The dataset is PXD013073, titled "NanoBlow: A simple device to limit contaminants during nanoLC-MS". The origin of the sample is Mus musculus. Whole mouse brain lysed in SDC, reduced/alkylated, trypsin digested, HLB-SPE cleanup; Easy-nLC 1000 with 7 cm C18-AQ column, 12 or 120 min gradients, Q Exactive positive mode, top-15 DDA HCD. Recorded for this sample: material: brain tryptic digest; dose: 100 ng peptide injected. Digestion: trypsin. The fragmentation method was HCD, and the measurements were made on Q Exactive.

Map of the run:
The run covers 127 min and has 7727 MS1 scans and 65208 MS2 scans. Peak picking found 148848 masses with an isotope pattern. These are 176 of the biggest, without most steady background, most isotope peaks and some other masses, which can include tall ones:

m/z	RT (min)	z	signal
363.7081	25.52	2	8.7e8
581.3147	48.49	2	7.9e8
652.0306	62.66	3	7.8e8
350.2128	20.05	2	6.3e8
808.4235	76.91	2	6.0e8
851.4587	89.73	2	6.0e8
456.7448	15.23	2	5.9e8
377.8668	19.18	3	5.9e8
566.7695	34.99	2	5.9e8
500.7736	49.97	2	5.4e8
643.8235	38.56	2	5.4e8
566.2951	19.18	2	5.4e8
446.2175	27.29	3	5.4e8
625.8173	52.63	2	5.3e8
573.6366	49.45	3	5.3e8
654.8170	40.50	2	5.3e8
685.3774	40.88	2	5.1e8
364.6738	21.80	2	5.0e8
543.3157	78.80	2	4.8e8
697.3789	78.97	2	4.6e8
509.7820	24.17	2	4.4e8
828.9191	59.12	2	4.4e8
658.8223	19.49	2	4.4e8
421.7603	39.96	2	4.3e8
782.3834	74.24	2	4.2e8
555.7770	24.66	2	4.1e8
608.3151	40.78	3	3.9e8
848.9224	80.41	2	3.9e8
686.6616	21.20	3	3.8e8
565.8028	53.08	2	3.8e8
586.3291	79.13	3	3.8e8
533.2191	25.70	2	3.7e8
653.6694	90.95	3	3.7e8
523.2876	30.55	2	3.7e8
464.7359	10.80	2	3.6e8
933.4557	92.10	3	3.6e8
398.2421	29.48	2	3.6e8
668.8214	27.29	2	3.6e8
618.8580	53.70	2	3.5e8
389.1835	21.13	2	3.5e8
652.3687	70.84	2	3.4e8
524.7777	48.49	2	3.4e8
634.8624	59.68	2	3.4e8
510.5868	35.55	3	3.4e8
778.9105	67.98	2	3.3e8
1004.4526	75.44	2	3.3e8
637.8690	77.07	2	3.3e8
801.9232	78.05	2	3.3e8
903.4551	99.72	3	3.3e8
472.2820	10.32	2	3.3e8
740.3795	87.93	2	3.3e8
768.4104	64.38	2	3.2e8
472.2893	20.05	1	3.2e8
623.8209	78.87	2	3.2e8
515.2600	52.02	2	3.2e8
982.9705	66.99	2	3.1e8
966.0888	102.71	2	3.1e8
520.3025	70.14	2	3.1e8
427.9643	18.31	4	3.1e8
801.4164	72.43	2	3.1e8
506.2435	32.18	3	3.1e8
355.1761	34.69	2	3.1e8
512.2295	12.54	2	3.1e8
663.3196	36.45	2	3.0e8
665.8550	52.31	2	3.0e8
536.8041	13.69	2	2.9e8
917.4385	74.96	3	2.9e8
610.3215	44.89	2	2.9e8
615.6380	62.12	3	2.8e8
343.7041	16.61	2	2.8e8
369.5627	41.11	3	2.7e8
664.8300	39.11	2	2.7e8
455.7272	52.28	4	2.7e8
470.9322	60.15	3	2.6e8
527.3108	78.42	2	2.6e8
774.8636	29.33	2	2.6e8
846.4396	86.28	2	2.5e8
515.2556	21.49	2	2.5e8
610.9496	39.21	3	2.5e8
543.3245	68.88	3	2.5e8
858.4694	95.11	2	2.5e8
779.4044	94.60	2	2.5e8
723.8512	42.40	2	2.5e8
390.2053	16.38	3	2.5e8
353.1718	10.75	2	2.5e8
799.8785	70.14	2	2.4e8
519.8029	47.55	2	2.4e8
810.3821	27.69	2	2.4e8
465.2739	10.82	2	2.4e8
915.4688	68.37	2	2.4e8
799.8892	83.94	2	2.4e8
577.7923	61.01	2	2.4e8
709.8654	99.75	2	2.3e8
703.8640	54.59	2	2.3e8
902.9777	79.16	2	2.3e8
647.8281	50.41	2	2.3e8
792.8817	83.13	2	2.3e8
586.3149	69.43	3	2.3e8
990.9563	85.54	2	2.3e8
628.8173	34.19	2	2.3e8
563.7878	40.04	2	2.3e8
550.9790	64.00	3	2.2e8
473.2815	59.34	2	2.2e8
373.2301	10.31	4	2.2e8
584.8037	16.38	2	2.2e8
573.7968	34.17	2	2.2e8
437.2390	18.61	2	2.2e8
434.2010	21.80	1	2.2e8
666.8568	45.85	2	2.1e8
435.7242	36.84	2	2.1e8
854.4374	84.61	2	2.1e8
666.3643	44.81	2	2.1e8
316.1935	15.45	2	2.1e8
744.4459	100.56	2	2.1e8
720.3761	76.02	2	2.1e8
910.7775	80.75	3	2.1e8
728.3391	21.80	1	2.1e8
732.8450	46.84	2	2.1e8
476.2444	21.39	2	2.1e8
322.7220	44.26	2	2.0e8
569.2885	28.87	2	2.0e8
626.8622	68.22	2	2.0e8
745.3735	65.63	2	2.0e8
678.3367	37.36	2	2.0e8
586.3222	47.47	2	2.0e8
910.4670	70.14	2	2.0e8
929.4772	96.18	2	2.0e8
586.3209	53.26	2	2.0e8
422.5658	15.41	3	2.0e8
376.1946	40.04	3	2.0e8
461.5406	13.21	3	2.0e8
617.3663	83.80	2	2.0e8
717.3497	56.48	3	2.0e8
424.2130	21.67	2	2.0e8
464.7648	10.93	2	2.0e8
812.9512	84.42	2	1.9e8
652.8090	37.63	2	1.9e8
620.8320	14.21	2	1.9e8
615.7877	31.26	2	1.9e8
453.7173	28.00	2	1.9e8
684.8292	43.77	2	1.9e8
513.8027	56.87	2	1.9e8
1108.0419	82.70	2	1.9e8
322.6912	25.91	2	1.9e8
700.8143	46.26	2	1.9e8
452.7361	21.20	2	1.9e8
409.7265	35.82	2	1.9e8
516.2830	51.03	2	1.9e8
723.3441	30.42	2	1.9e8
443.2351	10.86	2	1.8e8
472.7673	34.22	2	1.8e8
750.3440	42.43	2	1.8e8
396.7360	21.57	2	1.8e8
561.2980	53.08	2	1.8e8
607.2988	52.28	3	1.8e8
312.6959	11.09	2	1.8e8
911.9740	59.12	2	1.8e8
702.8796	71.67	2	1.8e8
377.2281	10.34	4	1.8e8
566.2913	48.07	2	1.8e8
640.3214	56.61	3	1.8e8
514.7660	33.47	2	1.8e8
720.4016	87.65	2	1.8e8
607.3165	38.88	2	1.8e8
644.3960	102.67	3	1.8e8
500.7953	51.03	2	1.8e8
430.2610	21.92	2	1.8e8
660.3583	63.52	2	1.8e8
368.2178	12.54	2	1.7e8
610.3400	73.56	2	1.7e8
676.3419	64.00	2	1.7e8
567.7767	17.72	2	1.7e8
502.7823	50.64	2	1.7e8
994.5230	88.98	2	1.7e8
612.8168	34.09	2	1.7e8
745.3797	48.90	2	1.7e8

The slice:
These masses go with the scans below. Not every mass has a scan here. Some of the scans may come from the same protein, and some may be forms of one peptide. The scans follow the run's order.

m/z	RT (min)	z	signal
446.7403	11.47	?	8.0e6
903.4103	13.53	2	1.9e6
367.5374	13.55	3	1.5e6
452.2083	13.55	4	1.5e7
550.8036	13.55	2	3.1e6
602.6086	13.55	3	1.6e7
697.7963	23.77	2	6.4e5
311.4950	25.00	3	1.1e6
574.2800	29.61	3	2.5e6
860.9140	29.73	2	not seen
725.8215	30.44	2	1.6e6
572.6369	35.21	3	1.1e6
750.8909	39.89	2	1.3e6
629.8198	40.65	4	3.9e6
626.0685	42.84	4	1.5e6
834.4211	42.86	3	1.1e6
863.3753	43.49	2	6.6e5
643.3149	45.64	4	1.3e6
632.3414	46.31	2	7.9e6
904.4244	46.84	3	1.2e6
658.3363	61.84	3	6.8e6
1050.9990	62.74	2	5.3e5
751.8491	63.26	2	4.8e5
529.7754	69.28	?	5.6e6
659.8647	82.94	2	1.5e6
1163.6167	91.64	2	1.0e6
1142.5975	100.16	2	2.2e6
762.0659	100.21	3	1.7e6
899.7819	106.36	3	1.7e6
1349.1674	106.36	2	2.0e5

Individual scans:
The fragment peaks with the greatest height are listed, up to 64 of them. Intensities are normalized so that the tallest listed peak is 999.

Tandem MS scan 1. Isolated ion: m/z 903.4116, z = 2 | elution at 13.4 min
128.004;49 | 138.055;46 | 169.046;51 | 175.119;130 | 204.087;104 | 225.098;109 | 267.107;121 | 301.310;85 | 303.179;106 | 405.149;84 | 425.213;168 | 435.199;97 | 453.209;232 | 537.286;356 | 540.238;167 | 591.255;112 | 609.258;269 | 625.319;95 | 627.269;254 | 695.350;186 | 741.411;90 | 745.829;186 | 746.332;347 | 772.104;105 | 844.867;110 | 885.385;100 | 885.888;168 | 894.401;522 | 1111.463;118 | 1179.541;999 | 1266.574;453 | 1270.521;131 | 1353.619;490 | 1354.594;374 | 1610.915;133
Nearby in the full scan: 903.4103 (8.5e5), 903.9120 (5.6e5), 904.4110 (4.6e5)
Peak identities: 175.119: y1 | 225.098: internal HS | 267.107: internal EH | 303.179: y2 | 425.213: a4 | 435.199: b4-H2O | 453.209: b4 | 537.286: y4 | 540.238: b5 | 609.258: b6-H2O | 627.269: b6 | 695.350: y6 | 745.829: y13++ | 844.867: y15-H2O++ | 894.401: p-H2O++ | 1111.463: b10 | 1179.541: y10 | 1266.574: y11 | 1353.619: y12
Candidates, best first:
1. VSEHSSPEEEASPHQR (99%)

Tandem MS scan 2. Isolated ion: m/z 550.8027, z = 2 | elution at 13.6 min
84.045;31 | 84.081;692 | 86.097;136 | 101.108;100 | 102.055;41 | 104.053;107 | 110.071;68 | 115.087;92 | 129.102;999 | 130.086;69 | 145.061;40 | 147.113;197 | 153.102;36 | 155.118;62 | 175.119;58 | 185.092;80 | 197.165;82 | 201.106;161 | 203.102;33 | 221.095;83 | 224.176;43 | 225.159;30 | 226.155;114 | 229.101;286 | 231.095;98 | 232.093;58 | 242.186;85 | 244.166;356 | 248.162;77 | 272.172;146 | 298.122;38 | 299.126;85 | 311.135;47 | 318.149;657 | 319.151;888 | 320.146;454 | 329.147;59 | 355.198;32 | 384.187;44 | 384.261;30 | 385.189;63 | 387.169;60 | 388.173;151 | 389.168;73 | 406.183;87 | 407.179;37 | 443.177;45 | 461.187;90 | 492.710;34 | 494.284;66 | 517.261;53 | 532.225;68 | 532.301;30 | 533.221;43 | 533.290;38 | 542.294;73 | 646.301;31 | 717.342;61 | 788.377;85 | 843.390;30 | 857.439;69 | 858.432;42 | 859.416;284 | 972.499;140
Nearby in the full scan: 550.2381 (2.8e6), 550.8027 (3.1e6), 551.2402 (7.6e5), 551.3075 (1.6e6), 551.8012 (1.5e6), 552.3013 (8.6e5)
Peak identities: 84.045: Imm-E-H2O | 84.081: Imm-K-NH3 | 86.097: Imm-L/I | 101.108: a1 | 102.055: Imm-E | 129.102: y1-H2O | 130.086: y1-NH3 | 147.113: y1 | 224.176: b2-H2O | 225.159: b2-NH3 | 226.155: y2-H2O | 242.186: b2 | 244.166: y2 | 329.147: internal AAEG | 355.198: y3-H2O | 384.261: b4 | 517.261: y5 | 646.301: y6 | 717.342: y7 | 788.377: y8 | 857.439: b9 | 859.416: y9 | 972.499: y10
Candidates, best first:
1. KLAAAEGSEPK (99%)

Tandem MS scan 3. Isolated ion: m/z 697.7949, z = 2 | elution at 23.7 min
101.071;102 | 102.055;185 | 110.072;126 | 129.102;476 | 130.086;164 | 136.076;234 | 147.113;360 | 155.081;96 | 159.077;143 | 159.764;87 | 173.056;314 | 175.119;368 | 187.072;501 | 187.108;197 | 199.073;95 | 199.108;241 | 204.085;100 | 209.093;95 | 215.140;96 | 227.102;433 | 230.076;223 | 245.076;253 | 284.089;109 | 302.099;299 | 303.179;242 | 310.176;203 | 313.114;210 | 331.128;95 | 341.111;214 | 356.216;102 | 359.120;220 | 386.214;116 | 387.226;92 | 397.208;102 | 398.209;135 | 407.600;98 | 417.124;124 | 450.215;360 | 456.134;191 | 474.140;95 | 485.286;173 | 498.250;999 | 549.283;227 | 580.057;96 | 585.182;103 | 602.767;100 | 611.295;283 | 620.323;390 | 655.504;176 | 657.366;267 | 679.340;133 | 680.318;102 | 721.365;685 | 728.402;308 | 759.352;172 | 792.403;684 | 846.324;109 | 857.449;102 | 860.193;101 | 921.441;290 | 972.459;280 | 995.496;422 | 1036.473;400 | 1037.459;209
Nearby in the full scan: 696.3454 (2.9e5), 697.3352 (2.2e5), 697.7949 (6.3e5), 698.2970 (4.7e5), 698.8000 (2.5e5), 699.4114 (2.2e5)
Peak identities: 102.055: Imm-E | 173.056: b2 | 175.119: y1 | 230.076: b3 | 284.089: internal DGE-H2O | 302.099: internal DGE | 303.179: y3 | 331.128: a4 | 341.111: b4-H2O | 359.120: b4 | 386.214: y4-CH4SO | 417.124: internal DGED | 450.215: y4 | 456.134: b5-H2O | 474.140: b5 | 485.286: y5-CH4SO | 549.283: y5 | 585.182: b6-H2O | 602.767: y12-H2O++ | 620.323: y6 | 657.366: y7-CH4SO | 721.365: y7 | 728.402: y8-CH4SO | 792.403: y8 | 846.324: b9 | 857.449: y9-CH4SO | 921.441: y9 | 1036.473: y10
Candidates, best first:
1. GDGEDEATAVM[+15.9949]GAR (99%)

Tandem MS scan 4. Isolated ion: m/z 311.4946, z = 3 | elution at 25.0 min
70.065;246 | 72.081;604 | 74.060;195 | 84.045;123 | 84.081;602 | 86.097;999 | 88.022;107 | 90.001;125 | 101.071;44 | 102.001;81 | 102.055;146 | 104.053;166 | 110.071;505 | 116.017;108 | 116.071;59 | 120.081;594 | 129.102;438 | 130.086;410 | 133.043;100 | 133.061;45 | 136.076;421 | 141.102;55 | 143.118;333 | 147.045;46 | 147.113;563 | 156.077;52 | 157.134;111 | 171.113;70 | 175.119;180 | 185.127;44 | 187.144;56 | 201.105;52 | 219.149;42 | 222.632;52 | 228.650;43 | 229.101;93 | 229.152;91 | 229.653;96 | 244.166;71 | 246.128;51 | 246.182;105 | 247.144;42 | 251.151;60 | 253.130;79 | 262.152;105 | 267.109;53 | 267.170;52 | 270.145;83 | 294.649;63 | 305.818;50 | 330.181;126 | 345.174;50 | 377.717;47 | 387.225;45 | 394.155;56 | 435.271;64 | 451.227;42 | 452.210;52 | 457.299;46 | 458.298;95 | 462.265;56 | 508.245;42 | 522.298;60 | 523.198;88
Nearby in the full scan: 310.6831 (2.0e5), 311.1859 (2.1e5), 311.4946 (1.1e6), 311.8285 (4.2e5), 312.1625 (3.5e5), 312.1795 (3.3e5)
Peak identities: 72.081: Imm-V | 74.060: y1++ | 84.045: Imm-E-H2O | 84.081: Imm-K-NH3 | 86.097: Imm-L/I | 102.055: Imm-E | 110.071: Imm-H | 120.081: Imm-F | 129.102: y1-H2O | 130.086: y1-NH3 | 133.043: a1 | 147.113: y1 | 219.149: internal FV-CO | 229.152: y2-NH3 | 246.128: a2 | 246.182: y2 | 247.144: internal FV | 251.151: internal LH | 267.109: internal HE | 305.818: p-NH3+++ | 330.181: y5++ | 377.717: y6-H2O++ | 522.298: y4
Candidates, best first:
1. C[+57.0215]LHEFVK (90%)

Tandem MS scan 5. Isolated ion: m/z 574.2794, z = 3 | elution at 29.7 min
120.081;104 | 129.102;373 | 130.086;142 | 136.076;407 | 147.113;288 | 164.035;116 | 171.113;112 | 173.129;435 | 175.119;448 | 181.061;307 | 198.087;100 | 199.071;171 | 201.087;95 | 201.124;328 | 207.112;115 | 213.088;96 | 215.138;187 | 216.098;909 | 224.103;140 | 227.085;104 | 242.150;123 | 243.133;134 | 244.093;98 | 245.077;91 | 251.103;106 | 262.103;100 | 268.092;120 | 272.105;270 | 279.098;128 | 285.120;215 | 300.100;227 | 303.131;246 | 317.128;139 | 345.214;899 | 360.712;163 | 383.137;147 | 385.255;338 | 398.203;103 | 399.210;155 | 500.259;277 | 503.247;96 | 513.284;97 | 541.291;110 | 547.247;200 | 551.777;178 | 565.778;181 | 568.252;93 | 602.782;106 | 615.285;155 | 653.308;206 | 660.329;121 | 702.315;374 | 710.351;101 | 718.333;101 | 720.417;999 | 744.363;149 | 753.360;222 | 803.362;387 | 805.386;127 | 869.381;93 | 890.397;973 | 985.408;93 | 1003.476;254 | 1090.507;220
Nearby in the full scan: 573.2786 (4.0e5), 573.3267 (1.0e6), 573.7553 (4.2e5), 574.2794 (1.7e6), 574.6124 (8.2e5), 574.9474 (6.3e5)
Peak identities: 175.119: y1 | 198.087: b2-H2O | 199.071: b2-NH3 | 216.098: b2 | 285.120: b3-H2O | 303.131: b3 | 398.203: b4-H2O | 399.210: y3 | 500.259: y4 | 602.782: y11++ | 615.285: y5 | 653.308: y12++ | 702.315: y6 | 718.333: b7 | 744.363: y14-H2O++ | 753.360: y14++ | 803.362: y7 | 890.397: y8 | 1003.476: y9 | 1090.507: y10
Candidates, best first:
1. SQSLTNSLSTSDTSHR (99%)

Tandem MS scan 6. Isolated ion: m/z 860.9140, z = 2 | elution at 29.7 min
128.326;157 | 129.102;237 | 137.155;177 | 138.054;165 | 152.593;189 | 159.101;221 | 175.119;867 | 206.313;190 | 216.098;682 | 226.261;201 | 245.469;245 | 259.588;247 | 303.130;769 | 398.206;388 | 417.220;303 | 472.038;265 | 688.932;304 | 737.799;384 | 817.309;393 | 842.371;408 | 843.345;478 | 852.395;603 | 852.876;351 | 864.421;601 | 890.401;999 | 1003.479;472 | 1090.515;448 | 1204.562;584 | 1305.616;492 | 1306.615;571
Same neutral mass as scan 5, in a different charge state and at about the same time. The peaks in common include that scan's b2, b3, y1, y8, y9 and y10.
Peak identities: 175.119: y1 | 216.098: b2 | 303.130: b3 | 398.206: b4-H2O | 852.395: p-NH3++ | 890.401: y8 | 1003.479: y9 | 1090.515: y10 | 1204.562: y11 | 1305.616: y12 | 1306.615: y12 isotope
Candidates, best first:
1. SQSLTNSLSTSDTSHR (99%)

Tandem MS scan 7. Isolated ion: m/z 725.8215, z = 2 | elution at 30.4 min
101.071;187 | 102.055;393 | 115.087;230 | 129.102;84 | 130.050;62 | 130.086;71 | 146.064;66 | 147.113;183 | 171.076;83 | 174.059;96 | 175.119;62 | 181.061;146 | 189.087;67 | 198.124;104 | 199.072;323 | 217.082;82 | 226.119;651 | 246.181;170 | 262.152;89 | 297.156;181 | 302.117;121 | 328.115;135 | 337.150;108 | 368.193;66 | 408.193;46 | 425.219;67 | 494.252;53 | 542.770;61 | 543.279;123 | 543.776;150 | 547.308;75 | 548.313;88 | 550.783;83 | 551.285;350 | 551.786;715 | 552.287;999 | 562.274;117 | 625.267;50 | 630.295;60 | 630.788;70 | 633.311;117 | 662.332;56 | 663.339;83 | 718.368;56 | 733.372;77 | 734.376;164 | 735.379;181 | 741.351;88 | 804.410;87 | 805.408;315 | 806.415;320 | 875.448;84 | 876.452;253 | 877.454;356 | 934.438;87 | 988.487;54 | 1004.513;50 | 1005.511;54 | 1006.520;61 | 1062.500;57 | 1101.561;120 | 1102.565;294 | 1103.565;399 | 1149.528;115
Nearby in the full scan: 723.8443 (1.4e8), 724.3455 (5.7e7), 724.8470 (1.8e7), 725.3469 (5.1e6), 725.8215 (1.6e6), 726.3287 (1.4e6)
Peak identities: 101.071: Imm-Q | 102.055: Imm-E | 146.064: a1 | 174.059: b1 | 175.119: y1 | 262.152: y2 | 302.117: b2 | 408.193: y3-NH3 | 425.219: y3 | 562.274: y4 | 630.295: y11-H2O++ | 630.788: y11-NH3++ | 718.368: y6 | 805.408: y7 | 806.415: y7 isotope | 934.438: y8 | 1062.500: y9 | 1149.528: y10
Candidates, best first:
1. [+42.0106]-MQSQESGVHYSR (90%)

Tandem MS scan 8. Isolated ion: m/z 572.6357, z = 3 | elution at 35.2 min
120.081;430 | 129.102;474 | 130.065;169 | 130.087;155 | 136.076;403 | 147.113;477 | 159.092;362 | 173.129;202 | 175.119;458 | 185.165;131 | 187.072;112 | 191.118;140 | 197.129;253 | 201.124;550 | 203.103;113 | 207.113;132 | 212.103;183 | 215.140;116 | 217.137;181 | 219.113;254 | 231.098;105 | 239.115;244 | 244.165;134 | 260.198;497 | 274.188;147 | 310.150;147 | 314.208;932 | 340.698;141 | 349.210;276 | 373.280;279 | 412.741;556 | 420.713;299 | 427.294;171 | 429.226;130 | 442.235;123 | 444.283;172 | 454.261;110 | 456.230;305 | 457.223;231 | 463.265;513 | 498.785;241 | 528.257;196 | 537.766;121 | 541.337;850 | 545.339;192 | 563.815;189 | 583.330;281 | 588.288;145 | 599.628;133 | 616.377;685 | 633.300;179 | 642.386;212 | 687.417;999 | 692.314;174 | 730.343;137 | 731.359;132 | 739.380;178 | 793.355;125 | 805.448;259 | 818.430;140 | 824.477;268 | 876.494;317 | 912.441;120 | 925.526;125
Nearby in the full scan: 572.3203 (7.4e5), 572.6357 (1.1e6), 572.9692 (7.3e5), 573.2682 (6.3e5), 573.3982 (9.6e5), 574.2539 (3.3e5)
Peak identities: 129.102: y1-H2O | 130.087: y1-NH3 | 136.076: Imm-Y | 147.113: y1 | 260.198: y2 | 340.698: b6++ | 420.713: b7++ | 444.283: y4 | 456.230: b8++ | 537.766: b9++ | 541.337: y5 | 583.330: b5 | 588.288: b10++ | 642.386: y6 | 805.448: y7 | 876.494: y8
Candidates, best first:
1. SKRPNPC[+57.0215]AYTPPSLK (99%)

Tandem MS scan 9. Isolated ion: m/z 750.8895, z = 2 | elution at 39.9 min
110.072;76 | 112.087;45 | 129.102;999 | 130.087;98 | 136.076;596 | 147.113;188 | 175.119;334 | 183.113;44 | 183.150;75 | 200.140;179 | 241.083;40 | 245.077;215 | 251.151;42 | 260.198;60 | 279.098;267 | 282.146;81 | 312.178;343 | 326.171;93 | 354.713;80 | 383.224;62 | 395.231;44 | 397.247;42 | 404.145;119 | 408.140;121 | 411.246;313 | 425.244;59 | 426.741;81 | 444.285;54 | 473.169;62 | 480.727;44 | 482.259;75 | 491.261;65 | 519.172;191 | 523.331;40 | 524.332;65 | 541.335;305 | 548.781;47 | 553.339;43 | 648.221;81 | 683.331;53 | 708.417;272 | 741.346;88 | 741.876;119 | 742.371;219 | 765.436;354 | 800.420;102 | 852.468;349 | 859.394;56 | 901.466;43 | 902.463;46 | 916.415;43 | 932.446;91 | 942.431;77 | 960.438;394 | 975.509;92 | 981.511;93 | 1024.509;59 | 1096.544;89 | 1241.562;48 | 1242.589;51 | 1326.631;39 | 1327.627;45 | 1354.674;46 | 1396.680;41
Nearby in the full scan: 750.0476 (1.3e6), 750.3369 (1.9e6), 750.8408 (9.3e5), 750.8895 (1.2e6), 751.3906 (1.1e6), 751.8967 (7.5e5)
Relative to scan 8, this peptide measures about 215.12 Da lighter. The peaks in common include scan 8's y1, y2, y4 and y5. Moved by the same mass, divided by the ion's charge: that scan's b10++ to 480.727 (b8++ here).
Peak identities: 112.087: Imm-R-NH3 | 129.102: y1-H2O | 130.087: y1-NH3 | 136.076: Imm-Y | 147.113: y1 | 260.198: y2 | 282.146: internal PPS | 395.231: internal PPSL | 444.285: y4 | 480.727: b8++ | 523.331: y5-H2O | 541.335: y5 | 741.876: p-H2O++ | 742.371: p-NH3++ | 859.394: b7 | 932.446: a8 | 942.431: b8-H2O | 960.438: b8 | 1241.562: b11 | 1326.631: y12-H2O | 1327.627: y12-NH3 | 1354.674: b12
Candidates, best first:
1. RPNPC[+57.0215]AYTPPSLK (90%)

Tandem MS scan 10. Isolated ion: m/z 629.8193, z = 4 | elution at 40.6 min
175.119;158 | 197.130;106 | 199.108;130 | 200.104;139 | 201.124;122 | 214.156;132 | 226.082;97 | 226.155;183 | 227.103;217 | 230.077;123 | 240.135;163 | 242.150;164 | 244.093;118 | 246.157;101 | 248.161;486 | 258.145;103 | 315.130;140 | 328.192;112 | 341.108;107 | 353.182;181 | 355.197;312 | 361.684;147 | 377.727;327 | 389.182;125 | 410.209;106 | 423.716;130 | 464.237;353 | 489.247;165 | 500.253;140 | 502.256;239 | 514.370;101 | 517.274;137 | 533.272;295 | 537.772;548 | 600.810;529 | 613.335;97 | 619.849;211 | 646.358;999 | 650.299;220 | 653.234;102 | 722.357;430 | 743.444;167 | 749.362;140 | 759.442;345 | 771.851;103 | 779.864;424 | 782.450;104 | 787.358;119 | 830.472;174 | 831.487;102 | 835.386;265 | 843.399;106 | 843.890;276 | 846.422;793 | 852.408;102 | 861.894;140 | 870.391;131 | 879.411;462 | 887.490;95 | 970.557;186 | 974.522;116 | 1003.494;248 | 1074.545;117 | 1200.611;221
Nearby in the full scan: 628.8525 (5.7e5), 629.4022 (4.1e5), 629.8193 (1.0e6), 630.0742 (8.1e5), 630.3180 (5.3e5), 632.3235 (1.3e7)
Peak identities: 197.130: internal PV | 199.108: internal EP-CO | 200.104: internal AQ | 214.156: a2 | 226.155: internal KP | 227.103: internal EP | 230.077: internal DN | 240.135: internal EK-H2O | 242.150: b2 | 244.093: internal QD | 248.161: y2 | 258.145: internal EK | 315.130: internal AQD | 355.197: internal PEK | 423.716: y8++ | 464.237: y4 | 533.272: b4 | 600.810: y11++ | 646.358: b5 | 650.299: y6 | 722.357: y13++ | 749.362: y7 | 759.442: b6 | 779.864: y14++ | 830.472: b7 | 835.386: y15-NH3++ | 843.890: y15++ | 846.422: y8 | 879.411: y16++ | 974.522: y9 | 1200.611: y11
Candidates, best first:
1. KP[+15.9949]YQLIAQDNEPEKPVADSETK (65%)

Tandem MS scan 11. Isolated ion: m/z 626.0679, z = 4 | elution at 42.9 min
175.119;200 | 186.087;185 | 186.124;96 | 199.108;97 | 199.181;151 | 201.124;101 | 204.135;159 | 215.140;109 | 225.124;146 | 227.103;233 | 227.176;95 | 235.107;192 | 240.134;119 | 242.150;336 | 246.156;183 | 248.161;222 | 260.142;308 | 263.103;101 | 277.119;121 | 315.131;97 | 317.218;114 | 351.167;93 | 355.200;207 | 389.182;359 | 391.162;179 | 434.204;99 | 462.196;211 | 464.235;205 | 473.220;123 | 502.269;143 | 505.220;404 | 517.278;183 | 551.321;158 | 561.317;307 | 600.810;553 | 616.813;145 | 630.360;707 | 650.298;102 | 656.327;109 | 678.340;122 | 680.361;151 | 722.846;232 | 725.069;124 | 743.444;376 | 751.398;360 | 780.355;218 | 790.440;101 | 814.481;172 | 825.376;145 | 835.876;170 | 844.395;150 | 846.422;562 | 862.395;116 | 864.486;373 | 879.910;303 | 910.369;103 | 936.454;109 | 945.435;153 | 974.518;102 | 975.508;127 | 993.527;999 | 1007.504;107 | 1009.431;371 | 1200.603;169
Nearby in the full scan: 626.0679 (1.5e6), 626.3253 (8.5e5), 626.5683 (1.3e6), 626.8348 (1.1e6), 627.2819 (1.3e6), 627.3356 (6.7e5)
Peak identities: 248.161: y2 | 315.131: internal AQD | 355.200: internal PEK | 389.182: internal PYQ | 464.235: y4 | 502.269: internal PYQL | 517.278: b4 | 551.321: internal PEKPV | 600.810: y11++ | 630.360: b5 | 650.298: y6 | 656.327: y12-H2O++ | 722.846: y13++ | 743.444: b6 | 780.355: y14++ | 814.481: b7 | 835.876: y15-NH3++ | 844.395: y15++ | 846.422: y8 | 879.910: y16++ | 936.454: y17++ | 974.518: y9 | 1200.603: y11
Candidates, best first:
1. KPYQLIAQDN[+0.9840]EPEKPVADSETK (95%)

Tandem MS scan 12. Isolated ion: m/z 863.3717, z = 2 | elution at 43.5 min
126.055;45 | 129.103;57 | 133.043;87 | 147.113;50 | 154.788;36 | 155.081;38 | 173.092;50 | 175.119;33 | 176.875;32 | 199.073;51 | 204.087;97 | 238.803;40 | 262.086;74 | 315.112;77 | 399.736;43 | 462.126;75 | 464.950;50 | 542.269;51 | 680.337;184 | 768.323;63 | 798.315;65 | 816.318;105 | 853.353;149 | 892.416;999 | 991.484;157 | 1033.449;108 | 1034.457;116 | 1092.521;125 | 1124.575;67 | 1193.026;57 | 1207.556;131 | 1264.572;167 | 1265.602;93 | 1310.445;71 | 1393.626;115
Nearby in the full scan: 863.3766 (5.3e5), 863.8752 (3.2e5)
Peak identities: 133.043: Imm-C(cam) | 155.081: b2-H2O | 173.092: b2 | 175.119: y1 | 262.086: internal TC[+57.0215] | 315.112: b3-H2O | 462.126: internal C[+57.0215]EGD | 680.337: y5 | 768.323: y13-H2O++ | 816.318: b8-H2O | 892.416: y7 | 991.484: y8 | 1092.521: y9 | 1207.556: y10 | 1264.572: y11 | 1393.626: y12
Candidates, best first:
1. ATC[+57.0215]EGDTVPDFQETR (99%)

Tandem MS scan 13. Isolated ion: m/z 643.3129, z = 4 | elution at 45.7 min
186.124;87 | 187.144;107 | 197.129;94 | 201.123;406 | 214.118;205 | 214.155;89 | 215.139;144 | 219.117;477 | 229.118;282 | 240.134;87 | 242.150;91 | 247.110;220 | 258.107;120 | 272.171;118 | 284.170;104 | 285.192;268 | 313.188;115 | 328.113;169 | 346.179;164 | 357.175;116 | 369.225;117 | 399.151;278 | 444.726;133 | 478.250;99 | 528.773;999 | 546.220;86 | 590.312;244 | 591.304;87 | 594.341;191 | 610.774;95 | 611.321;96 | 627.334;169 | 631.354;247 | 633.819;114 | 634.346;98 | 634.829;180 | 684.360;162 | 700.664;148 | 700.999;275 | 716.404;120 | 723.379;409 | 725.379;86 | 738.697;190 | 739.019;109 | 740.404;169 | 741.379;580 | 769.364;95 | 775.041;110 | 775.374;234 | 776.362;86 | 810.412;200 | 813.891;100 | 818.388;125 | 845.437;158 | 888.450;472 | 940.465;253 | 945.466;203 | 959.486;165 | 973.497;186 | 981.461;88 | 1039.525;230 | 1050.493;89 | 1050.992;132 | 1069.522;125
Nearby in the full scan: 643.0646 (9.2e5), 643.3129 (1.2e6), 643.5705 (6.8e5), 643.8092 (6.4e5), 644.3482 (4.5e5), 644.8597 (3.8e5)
Peak identities: 201.123: a2 | 229.118: b2 | 272.171: y2 | 357.175: b3 | 369.225: y3 | 700.664: y19+++ | 700.999: y19+++ isotope | 723.379: y6 | 776.362: b14++ | 810.412: y7 | 813.891: y14++ | 1050.493: y19++ | 1050.992: y19++ isotope
Candidates, best first:
1. VEQLSSGLEHDNLEAHSPEQPPR at M+1 (70%)

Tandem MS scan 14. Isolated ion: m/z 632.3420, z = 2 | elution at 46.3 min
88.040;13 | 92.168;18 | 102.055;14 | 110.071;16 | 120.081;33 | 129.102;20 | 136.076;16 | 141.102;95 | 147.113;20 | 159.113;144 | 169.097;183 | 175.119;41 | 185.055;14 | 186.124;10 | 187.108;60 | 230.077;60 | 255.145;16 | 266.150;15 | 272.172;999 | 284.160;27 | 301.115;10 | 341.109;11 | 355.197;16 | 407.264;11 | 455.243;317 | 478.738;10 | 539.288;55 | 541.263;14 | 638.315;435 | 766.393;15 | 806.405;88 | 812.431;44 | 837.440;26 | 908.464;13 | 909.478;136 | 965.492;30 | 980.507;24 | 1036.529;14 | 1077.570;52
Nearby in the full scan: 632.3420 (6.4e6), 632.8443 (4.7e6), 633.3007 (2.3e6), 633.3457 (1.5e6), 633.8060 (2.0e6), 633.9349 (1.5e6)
Peak identities: 88.040: Imm-D | 159.113: a2 | 169.097: b2-H2O | 175.119: y1 | 187.108: b2 | 255.145: y2-NH3 | 266.150: b3-H2O | 272.172: y2 | 284.160: b3 | 355.197: b4 | 455.243: y8++ | 539.288: y10++ | 541.263: internal PSQLD | 638.315: internal PPSQLD | 812.431: y7 | 909.478: y8 | 1077.570: y10
Candidates, best first:
1. SVPAPPSQLDPR (99%)

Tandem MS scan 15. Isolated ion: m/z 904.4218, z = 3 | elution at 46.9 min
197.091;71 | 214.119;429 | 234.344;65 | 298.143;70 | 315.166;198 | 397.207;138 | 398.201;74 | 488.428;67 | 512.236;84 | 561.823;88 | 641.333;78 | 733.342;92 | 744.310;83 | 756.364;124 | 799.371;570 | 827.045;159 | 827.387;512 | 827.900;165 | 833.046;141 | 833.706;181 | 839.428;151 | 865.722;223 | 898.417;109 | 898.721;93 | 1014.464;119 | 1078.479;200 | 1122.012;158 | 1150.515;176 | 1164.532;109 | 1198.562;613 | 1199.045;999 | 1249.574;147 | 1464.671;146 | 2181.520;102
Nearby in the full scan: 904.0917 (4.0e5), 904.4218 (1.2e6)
Peak identities: 197.091: b2-NH3 | 214.119: b2 | 298.143: b3-NH3 | 315.166: b3 | 397.207: y3 | 512.236: y4 | 827.387: y7 | 827.900: y15++ | 898.417: p-H2O+++ | 898.721: p-NH3+++ | 1014.464: y18++ | 1078.479: y19++ | 1122.012: y20++ | 1150.515: y21++ | 1199.045: y22++ | 1249.574: y23++
Candidates, best first:
1. VNTPGSQEEDSRPSSAQ[+0.9840]LLSDDSYK (80%)

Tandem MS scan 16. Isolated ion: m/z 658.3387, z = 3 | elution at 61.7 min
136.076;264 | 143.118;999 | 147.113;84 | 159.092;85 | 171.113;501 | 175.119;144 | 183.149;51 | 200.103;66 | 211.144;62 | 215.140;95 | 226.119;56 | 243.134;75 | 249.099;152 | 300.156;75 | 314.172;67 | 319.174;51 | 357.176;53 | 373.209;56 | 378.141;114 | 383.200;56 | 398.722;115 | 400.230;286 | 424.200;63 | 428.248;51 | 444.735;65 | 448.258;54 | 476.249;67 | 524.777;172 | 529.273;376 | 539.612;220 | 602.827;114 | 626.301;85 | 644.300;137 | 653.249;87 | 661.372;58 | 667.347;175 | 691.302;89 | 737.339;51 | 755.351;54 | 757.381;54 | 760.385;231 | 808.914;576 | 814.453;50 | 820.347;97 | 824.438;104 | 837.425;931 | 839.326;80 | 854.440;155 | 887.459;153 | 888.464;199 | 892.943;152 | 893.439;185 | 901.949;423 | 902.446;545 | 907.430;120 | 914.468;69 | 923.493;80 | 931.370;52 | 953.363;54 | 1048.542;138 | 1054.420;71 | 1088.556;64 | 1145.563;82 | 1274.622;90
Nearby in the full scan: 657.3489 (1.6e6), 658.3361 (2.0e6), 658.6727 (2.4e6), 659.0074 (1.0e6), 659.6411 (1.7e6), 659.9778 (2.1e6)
Peak identities: 143.118: a2 | 159.092: Imm-W | 171.113: b2 | 175.119: y1 | 183.149: internal PL-CO | 211.144: internal PL | 215.140: internal LE-CO | 226.119: internal PQ | 243.134: internal LE | 300.156: b3 | 357.176: b4 | 383.200: y3-NH3 | 400.230: y3 | 476.249: y8++ | 524.777: y9++ | 529.273: y4 | 602.827: y10++ | 644.300: y5 | 667.347: y11++ | 757.381: y6 | 760.385: y12++ | 808.914: y13++ | 837.425: y14++ | 854.440: y7 | 892.943: y15-H2O++ | 893.439: y15-NH3++ | 901.949: y15++ | 902.446: y15++ isotope | 1048.542: y9
Candidates, best first:
1. GLEGPWERPPPLDEPQR (99%)

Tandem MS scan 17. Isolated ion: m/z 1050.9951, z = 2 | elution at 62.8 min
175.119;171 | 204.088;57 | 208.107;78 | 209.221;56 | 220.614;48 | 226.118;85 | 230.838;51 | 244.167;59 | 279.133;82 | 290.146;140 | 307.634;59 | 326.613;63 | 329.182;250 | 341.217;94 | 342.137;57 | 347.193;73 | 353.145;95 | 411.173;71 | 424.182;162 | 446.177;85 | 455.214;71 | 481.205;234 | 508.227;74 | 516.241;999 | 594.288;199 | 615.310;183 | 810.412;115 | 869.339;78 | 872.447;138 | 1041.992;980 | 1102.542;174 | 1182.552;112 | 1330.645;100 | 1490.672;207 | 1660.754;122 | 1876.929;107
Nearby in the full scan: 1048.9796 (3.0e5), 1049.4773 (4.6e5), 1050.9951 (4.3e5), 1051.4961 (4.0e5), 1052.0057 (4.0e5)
Peak identities: 175.119: y1 | 208.107: b2-H2O | 226.118: b2 | 290.146: y2 | 353.145: b4-NH3 | 424.182: b5-NH3 | 481.205: b6-NH3 | 516.241: y4 | 594.288: b7-NH3 | 615.310: y5 | 869.339: b9-NH3 | 872.447: y8 | 1041.992: p-H2O++ | 1102.542: y10 | 1330.645: y12 | 1490.672: y13
Candidates, best first:
1. QPSGAGLC[+57.0215]DITEGTVVPEDR (99%)

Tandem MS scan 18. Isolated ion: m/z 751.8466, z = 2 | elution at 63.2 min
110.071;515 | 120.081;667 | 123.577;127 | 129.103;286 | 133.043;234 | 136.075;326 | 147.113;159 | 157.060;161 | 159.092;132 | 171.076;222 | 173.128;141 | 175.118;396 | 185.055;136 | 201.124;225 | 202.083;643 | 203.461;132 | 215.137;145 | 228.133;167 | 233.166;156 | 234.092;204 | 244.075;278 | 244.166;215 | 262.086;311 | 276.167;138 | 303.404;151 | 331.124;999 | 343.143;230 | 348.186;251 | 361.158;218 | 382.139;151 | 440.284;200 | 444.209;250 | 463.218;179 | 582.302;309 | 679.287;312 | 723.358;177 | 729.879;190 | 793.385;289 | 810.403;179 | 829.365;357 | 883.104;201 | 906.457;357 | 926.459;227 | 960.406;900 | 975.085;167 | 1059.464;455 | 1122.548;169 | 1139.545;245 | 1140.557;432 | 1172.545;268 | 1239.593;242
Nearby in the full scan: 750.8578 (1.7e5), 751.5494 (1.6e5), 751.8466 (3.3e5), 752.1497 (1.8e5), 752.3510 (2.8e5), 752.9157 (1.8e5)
Peak identities: 120.081: Imm-F | 133.043: Imm-C(cam) | 136.075: Imm-Y | 175.118: y1 | 185.055: b2-NH3 | 202.083: b2 | 331.124: b3 | 444.209: b4 | 582.302: y4 | 829.365: y6 | 960.406: y7 | 1059.464: y8
Candidates, best first:
1. SNELVMSC[+57.0215]PYFR (99%)

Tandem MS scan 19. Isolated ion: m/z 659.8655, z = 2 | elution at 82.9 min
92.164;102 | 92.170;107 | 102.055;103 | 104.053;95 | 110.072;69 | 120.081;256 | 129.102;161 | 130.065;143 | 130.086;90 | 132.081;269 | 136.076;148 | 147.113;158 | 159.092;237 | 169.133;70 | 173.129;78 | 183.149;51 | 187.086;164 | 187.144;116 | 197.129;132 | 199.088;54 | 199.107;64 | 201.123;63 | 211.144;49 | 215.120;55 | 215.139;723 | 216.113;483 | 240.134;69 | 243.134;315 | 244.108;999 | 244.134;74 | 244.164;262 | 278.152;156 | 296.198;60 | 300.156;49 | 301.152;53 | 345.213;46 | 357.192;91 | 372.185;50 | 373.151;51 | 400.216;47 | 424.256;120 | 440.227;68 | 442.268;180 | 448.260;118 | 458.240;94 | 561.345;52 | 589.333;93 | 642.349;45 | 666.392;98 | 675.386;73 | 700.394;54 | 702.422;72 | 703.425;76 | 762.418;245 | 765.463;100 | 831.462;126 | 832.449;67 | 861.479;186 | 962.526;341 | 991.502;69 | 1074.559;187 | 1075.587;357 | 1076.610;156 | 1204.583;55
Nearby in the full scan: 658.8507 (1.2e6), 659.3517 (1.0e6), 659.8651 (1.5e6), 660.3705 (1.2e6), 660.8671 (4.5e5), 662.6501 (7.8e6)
Peak identities: 104.053: Imm-M | 129.102: y1-H2O | 130.086: y1-NH3 | 147.113: y1 | 159.092: Imm-W | 216.113: a2 | 244.108: b2 | 278.152: y2 | 301.152: internal VSN | 357.192: b3 | 372.185: internal SNIG | 440.227: b4-H2O | 448.260: y4 | 458.240: b4 | 561.345: y5 | 675.386: y6 | 762.418: y7 | 861.479: y8 | 962.526: y9
Candidates, best first:
1. GWLTVSNIGIMK (99%)

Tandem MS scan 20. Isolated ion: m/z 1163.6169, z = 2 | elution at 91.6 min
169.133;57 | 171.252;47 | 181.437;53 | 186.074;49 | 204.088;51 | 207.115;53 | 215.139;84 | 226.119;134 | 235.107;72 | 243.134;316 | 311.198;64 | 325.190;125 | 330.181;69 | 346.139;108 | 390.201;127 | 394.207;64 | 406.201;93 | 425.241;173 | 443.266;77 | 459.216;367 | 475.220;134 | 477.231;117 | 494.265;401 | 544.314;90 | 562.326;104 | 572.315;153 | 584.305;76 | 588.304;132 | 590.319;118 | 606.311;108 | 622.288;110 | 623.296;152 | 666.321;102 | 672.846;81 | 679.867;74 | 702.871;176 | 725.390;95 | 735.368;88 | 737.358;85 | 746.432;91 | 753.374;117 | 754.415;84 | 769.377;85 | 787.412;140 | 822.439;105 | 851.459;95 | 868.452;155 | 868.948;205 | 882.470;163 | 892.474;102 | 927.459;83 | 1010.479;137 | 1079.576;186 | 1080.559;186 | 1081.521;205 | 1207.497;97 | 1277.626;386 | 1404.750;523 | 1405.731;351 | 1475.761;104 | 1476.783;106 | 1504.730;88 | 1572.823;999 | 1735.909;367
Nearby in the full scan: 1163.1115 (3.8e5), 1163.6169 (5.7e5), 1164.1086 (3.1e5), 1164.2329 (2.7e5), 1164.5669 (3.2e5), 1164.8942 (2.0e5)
Peak identities: 215.139: a2 | 243.134: b2 | 572.315: b5-H2O | 590.319: b5 | 735.368: b6-H2O | 746.432: y6 | 868.452: y15++ | 868.948: y15++ isotope | 1572.823: y14 | 1735.909: y15
Candidates, best first:
1. LEPHIYAVADVAYHAMLQRK at M+1 (55%)

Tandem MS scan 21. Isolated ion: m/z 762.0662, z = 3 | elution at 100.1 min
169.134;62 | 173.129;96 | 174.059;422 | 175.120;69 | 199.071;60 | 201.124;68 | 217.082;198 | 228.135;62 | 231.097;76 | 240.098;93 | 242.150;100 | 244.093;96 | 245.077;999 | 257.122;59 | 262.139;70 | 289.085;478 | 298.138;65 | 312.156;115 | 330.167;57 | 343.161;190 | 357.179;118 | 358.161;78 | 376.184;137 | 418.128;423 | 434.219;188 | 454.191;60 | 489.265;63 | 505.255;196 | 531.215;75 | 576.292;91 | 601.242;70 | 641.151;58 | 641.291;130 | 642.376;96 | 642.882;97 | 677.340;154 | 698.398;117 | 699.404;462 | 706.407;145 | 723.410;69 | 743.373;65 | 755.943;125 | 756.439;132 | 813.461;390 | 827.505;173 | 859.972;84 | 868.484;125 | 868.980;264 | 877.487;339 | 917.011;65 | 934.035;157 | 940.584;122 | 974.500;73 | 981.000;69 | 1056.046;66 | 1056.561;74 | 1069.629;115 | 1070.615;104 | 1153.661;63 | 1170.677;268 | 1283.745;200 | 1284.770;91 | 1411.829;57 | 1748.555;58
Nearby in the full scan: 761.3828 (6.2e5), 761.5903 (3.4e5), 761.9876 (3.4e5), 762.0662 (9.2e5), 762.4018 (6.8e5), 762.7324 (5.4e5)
Peak identities: 174.059: b1 | 217.082: internal DE-CO | 228.135: internal VQ | 231.097: internal TE | 242.150: internal LQ | 244.093: internal QD | 245.077: internal DE | 262.139: y2 | 289.085: b2 | 343.161: internal QDV | 357.179: internal LQD | 358.161: internal DEL | 376.184: y3 | 418.128: b3 | 489.265: y4 | 531.215: b4 | 642.376: y11++ | 642.882: y11++ isotope | 699.404: y6 | 706.407: y12++ | 755.943: y13++ | 756.439: y13++ isotope | 813.461: y14++ | 827.505: y7 | 868.484: y15-H2O++ | 868.980: y15-NH3++ | 877.487: y15++ | 934.035: y16++ | 940.584: y8 | 1069.629: y9 | 1153.661: y10-NH3 | 1170.677: y10 | 1283.745: y11 | 1411.829: y12
Candidates, best first:
1. [+42.0106]-MDELQDVQLTEIKPLLNDK (99%)

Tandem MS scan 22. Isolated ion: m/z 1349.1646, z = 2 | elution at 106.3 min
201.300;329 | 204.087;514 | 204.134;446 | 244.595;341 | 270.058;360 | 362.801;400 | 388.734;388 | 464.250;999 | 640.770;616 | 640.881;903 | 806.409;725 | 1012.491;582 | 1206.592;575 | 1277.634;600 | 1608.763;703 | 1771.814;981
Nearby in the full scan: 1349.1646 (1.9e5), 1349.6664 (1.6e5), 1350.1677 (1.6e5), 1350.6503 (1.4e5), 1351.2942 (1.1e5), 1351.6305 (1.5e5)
Peak identities: 204.134: y2 | 464.250: y4 | 806.409: y8 | 1206.592: y12 | 1277.634: y13 | 1608.763: y16 | 1771.814: y17
Candidates, best first:
1. VTNGELLAQYMAEAASELGPSTPYGK (90%)

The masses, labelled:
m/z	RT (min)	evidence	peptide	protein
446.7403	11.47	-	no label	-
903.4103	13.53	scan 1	VSEHSSPEEEASPHQR	Ppp1r1b
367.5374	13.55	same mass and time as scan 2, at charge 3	KLAAAEGSEPK	Ppp1r2
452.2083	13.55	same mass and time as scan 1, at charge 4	VSEHSSPEEEASPHQR	Ppp1r1b
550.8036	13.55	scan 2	KLAAAEGSEPK	Ppp1r2
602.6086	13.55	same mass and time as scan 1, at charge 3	VSEHSSPEEEASPHQR	Ppp1r1b
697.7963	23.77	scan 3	GDGEDEATAVM[+15.9949]GAR	Rtn1
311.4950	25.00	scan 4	C[+57.0215]LHEFVK	Sh3glb2
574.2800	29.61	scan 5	SQSLTNSLSTSDTSHR	Syn3
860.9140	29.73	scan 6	SQSLTNSLSTSDTSHR	Syn3
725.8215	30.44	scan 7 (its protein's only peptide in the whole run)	[+42.0106]-MQSQESGVHYSR	Smim1 (rests on one peptide)
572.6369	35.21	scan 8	SKRPNPC[+57.0215]AYTPPSLK	Ppp1r1b
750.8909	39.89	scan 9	RPNPC[+57.0215]AYTPPSLK	Ppp1r1b
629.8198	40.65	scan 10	KP[+15.9949]YQLIAQDNEPEKPVADSETK (uncertain)	Slc1a3, if the peptide is right
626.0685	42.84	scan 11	KPYQLIAQDN[+0.9840]EPEKPVADSETK	Slc1a3
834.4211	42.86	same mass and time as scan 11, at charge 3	KPYQLIAQDN[+0.9840]EPEKPVADSETK	Slc1a3
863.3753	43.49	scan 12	ATC[+57.0215]EGDTVPDFQETR	a variant or close relative of Sh3glb2
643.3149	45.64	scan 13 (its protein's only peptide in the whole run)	VEQLSSGLEHDNLEAHSPEQPPR at M+1 (uncertain)	Pdxdc1, if the peptide is right (rests on one peptide)
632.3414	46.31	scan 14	SVPAPPSQLDPR	Ppp1r1b
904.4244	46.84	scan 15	VNTPGSQEEDSRPSSAQ[+0.9840]LLSDDSYK (uncertain)	Ank3, if the peptide is right
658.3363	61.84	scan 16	GLEGPWERPPPLDEPQR	Ppp1r1b
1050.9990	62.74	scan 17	QPSGAGLC[+57.0215]DITEGTVVPEDR	Stxbp5
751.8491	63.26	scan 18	SNELVMSC[+57.0215]PYFR	Sipa1l1
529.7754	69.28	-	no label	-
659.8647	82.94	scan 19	GWLTVSNIGIMK	Dnm3
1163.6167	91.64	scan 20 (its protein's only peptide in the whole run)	LEPHIYAVADVAYHAMLQRK at M+1 (uncertain)	Myo9a, if the peptide is right (rests on one peptide)
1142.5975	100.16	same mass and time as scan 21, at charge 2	[+42.0106]-MDELQDVQLTEIKPLLNDK	Ndrg3
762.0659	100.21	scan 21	[+42.0106]-MDELQDVQLTEIKPLLNDK	Ndrg3
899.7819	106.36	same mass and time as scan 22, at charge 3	VTNGELLAQYMAEAASELGPSTPYGK	Sh3glb2
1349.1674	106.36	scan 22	VTNGELLAQYMAEAASELGPSTPYGK	Sh3glb2

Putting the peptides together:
- Scans 1, 8, 9, 14 and 16: 5 peptides of Protein phosphatase 1 regulatory subunit 1B (Ppp1r1b, Q60829). These scans cover residues 12-23, 41-56, 66-80 and 151-167 of its 194 residues.
- Scans 4, 12 and 22: 3 peptides of Endophilin-B2 (Sh3glb2, Q8R3V5) or of its close relatives.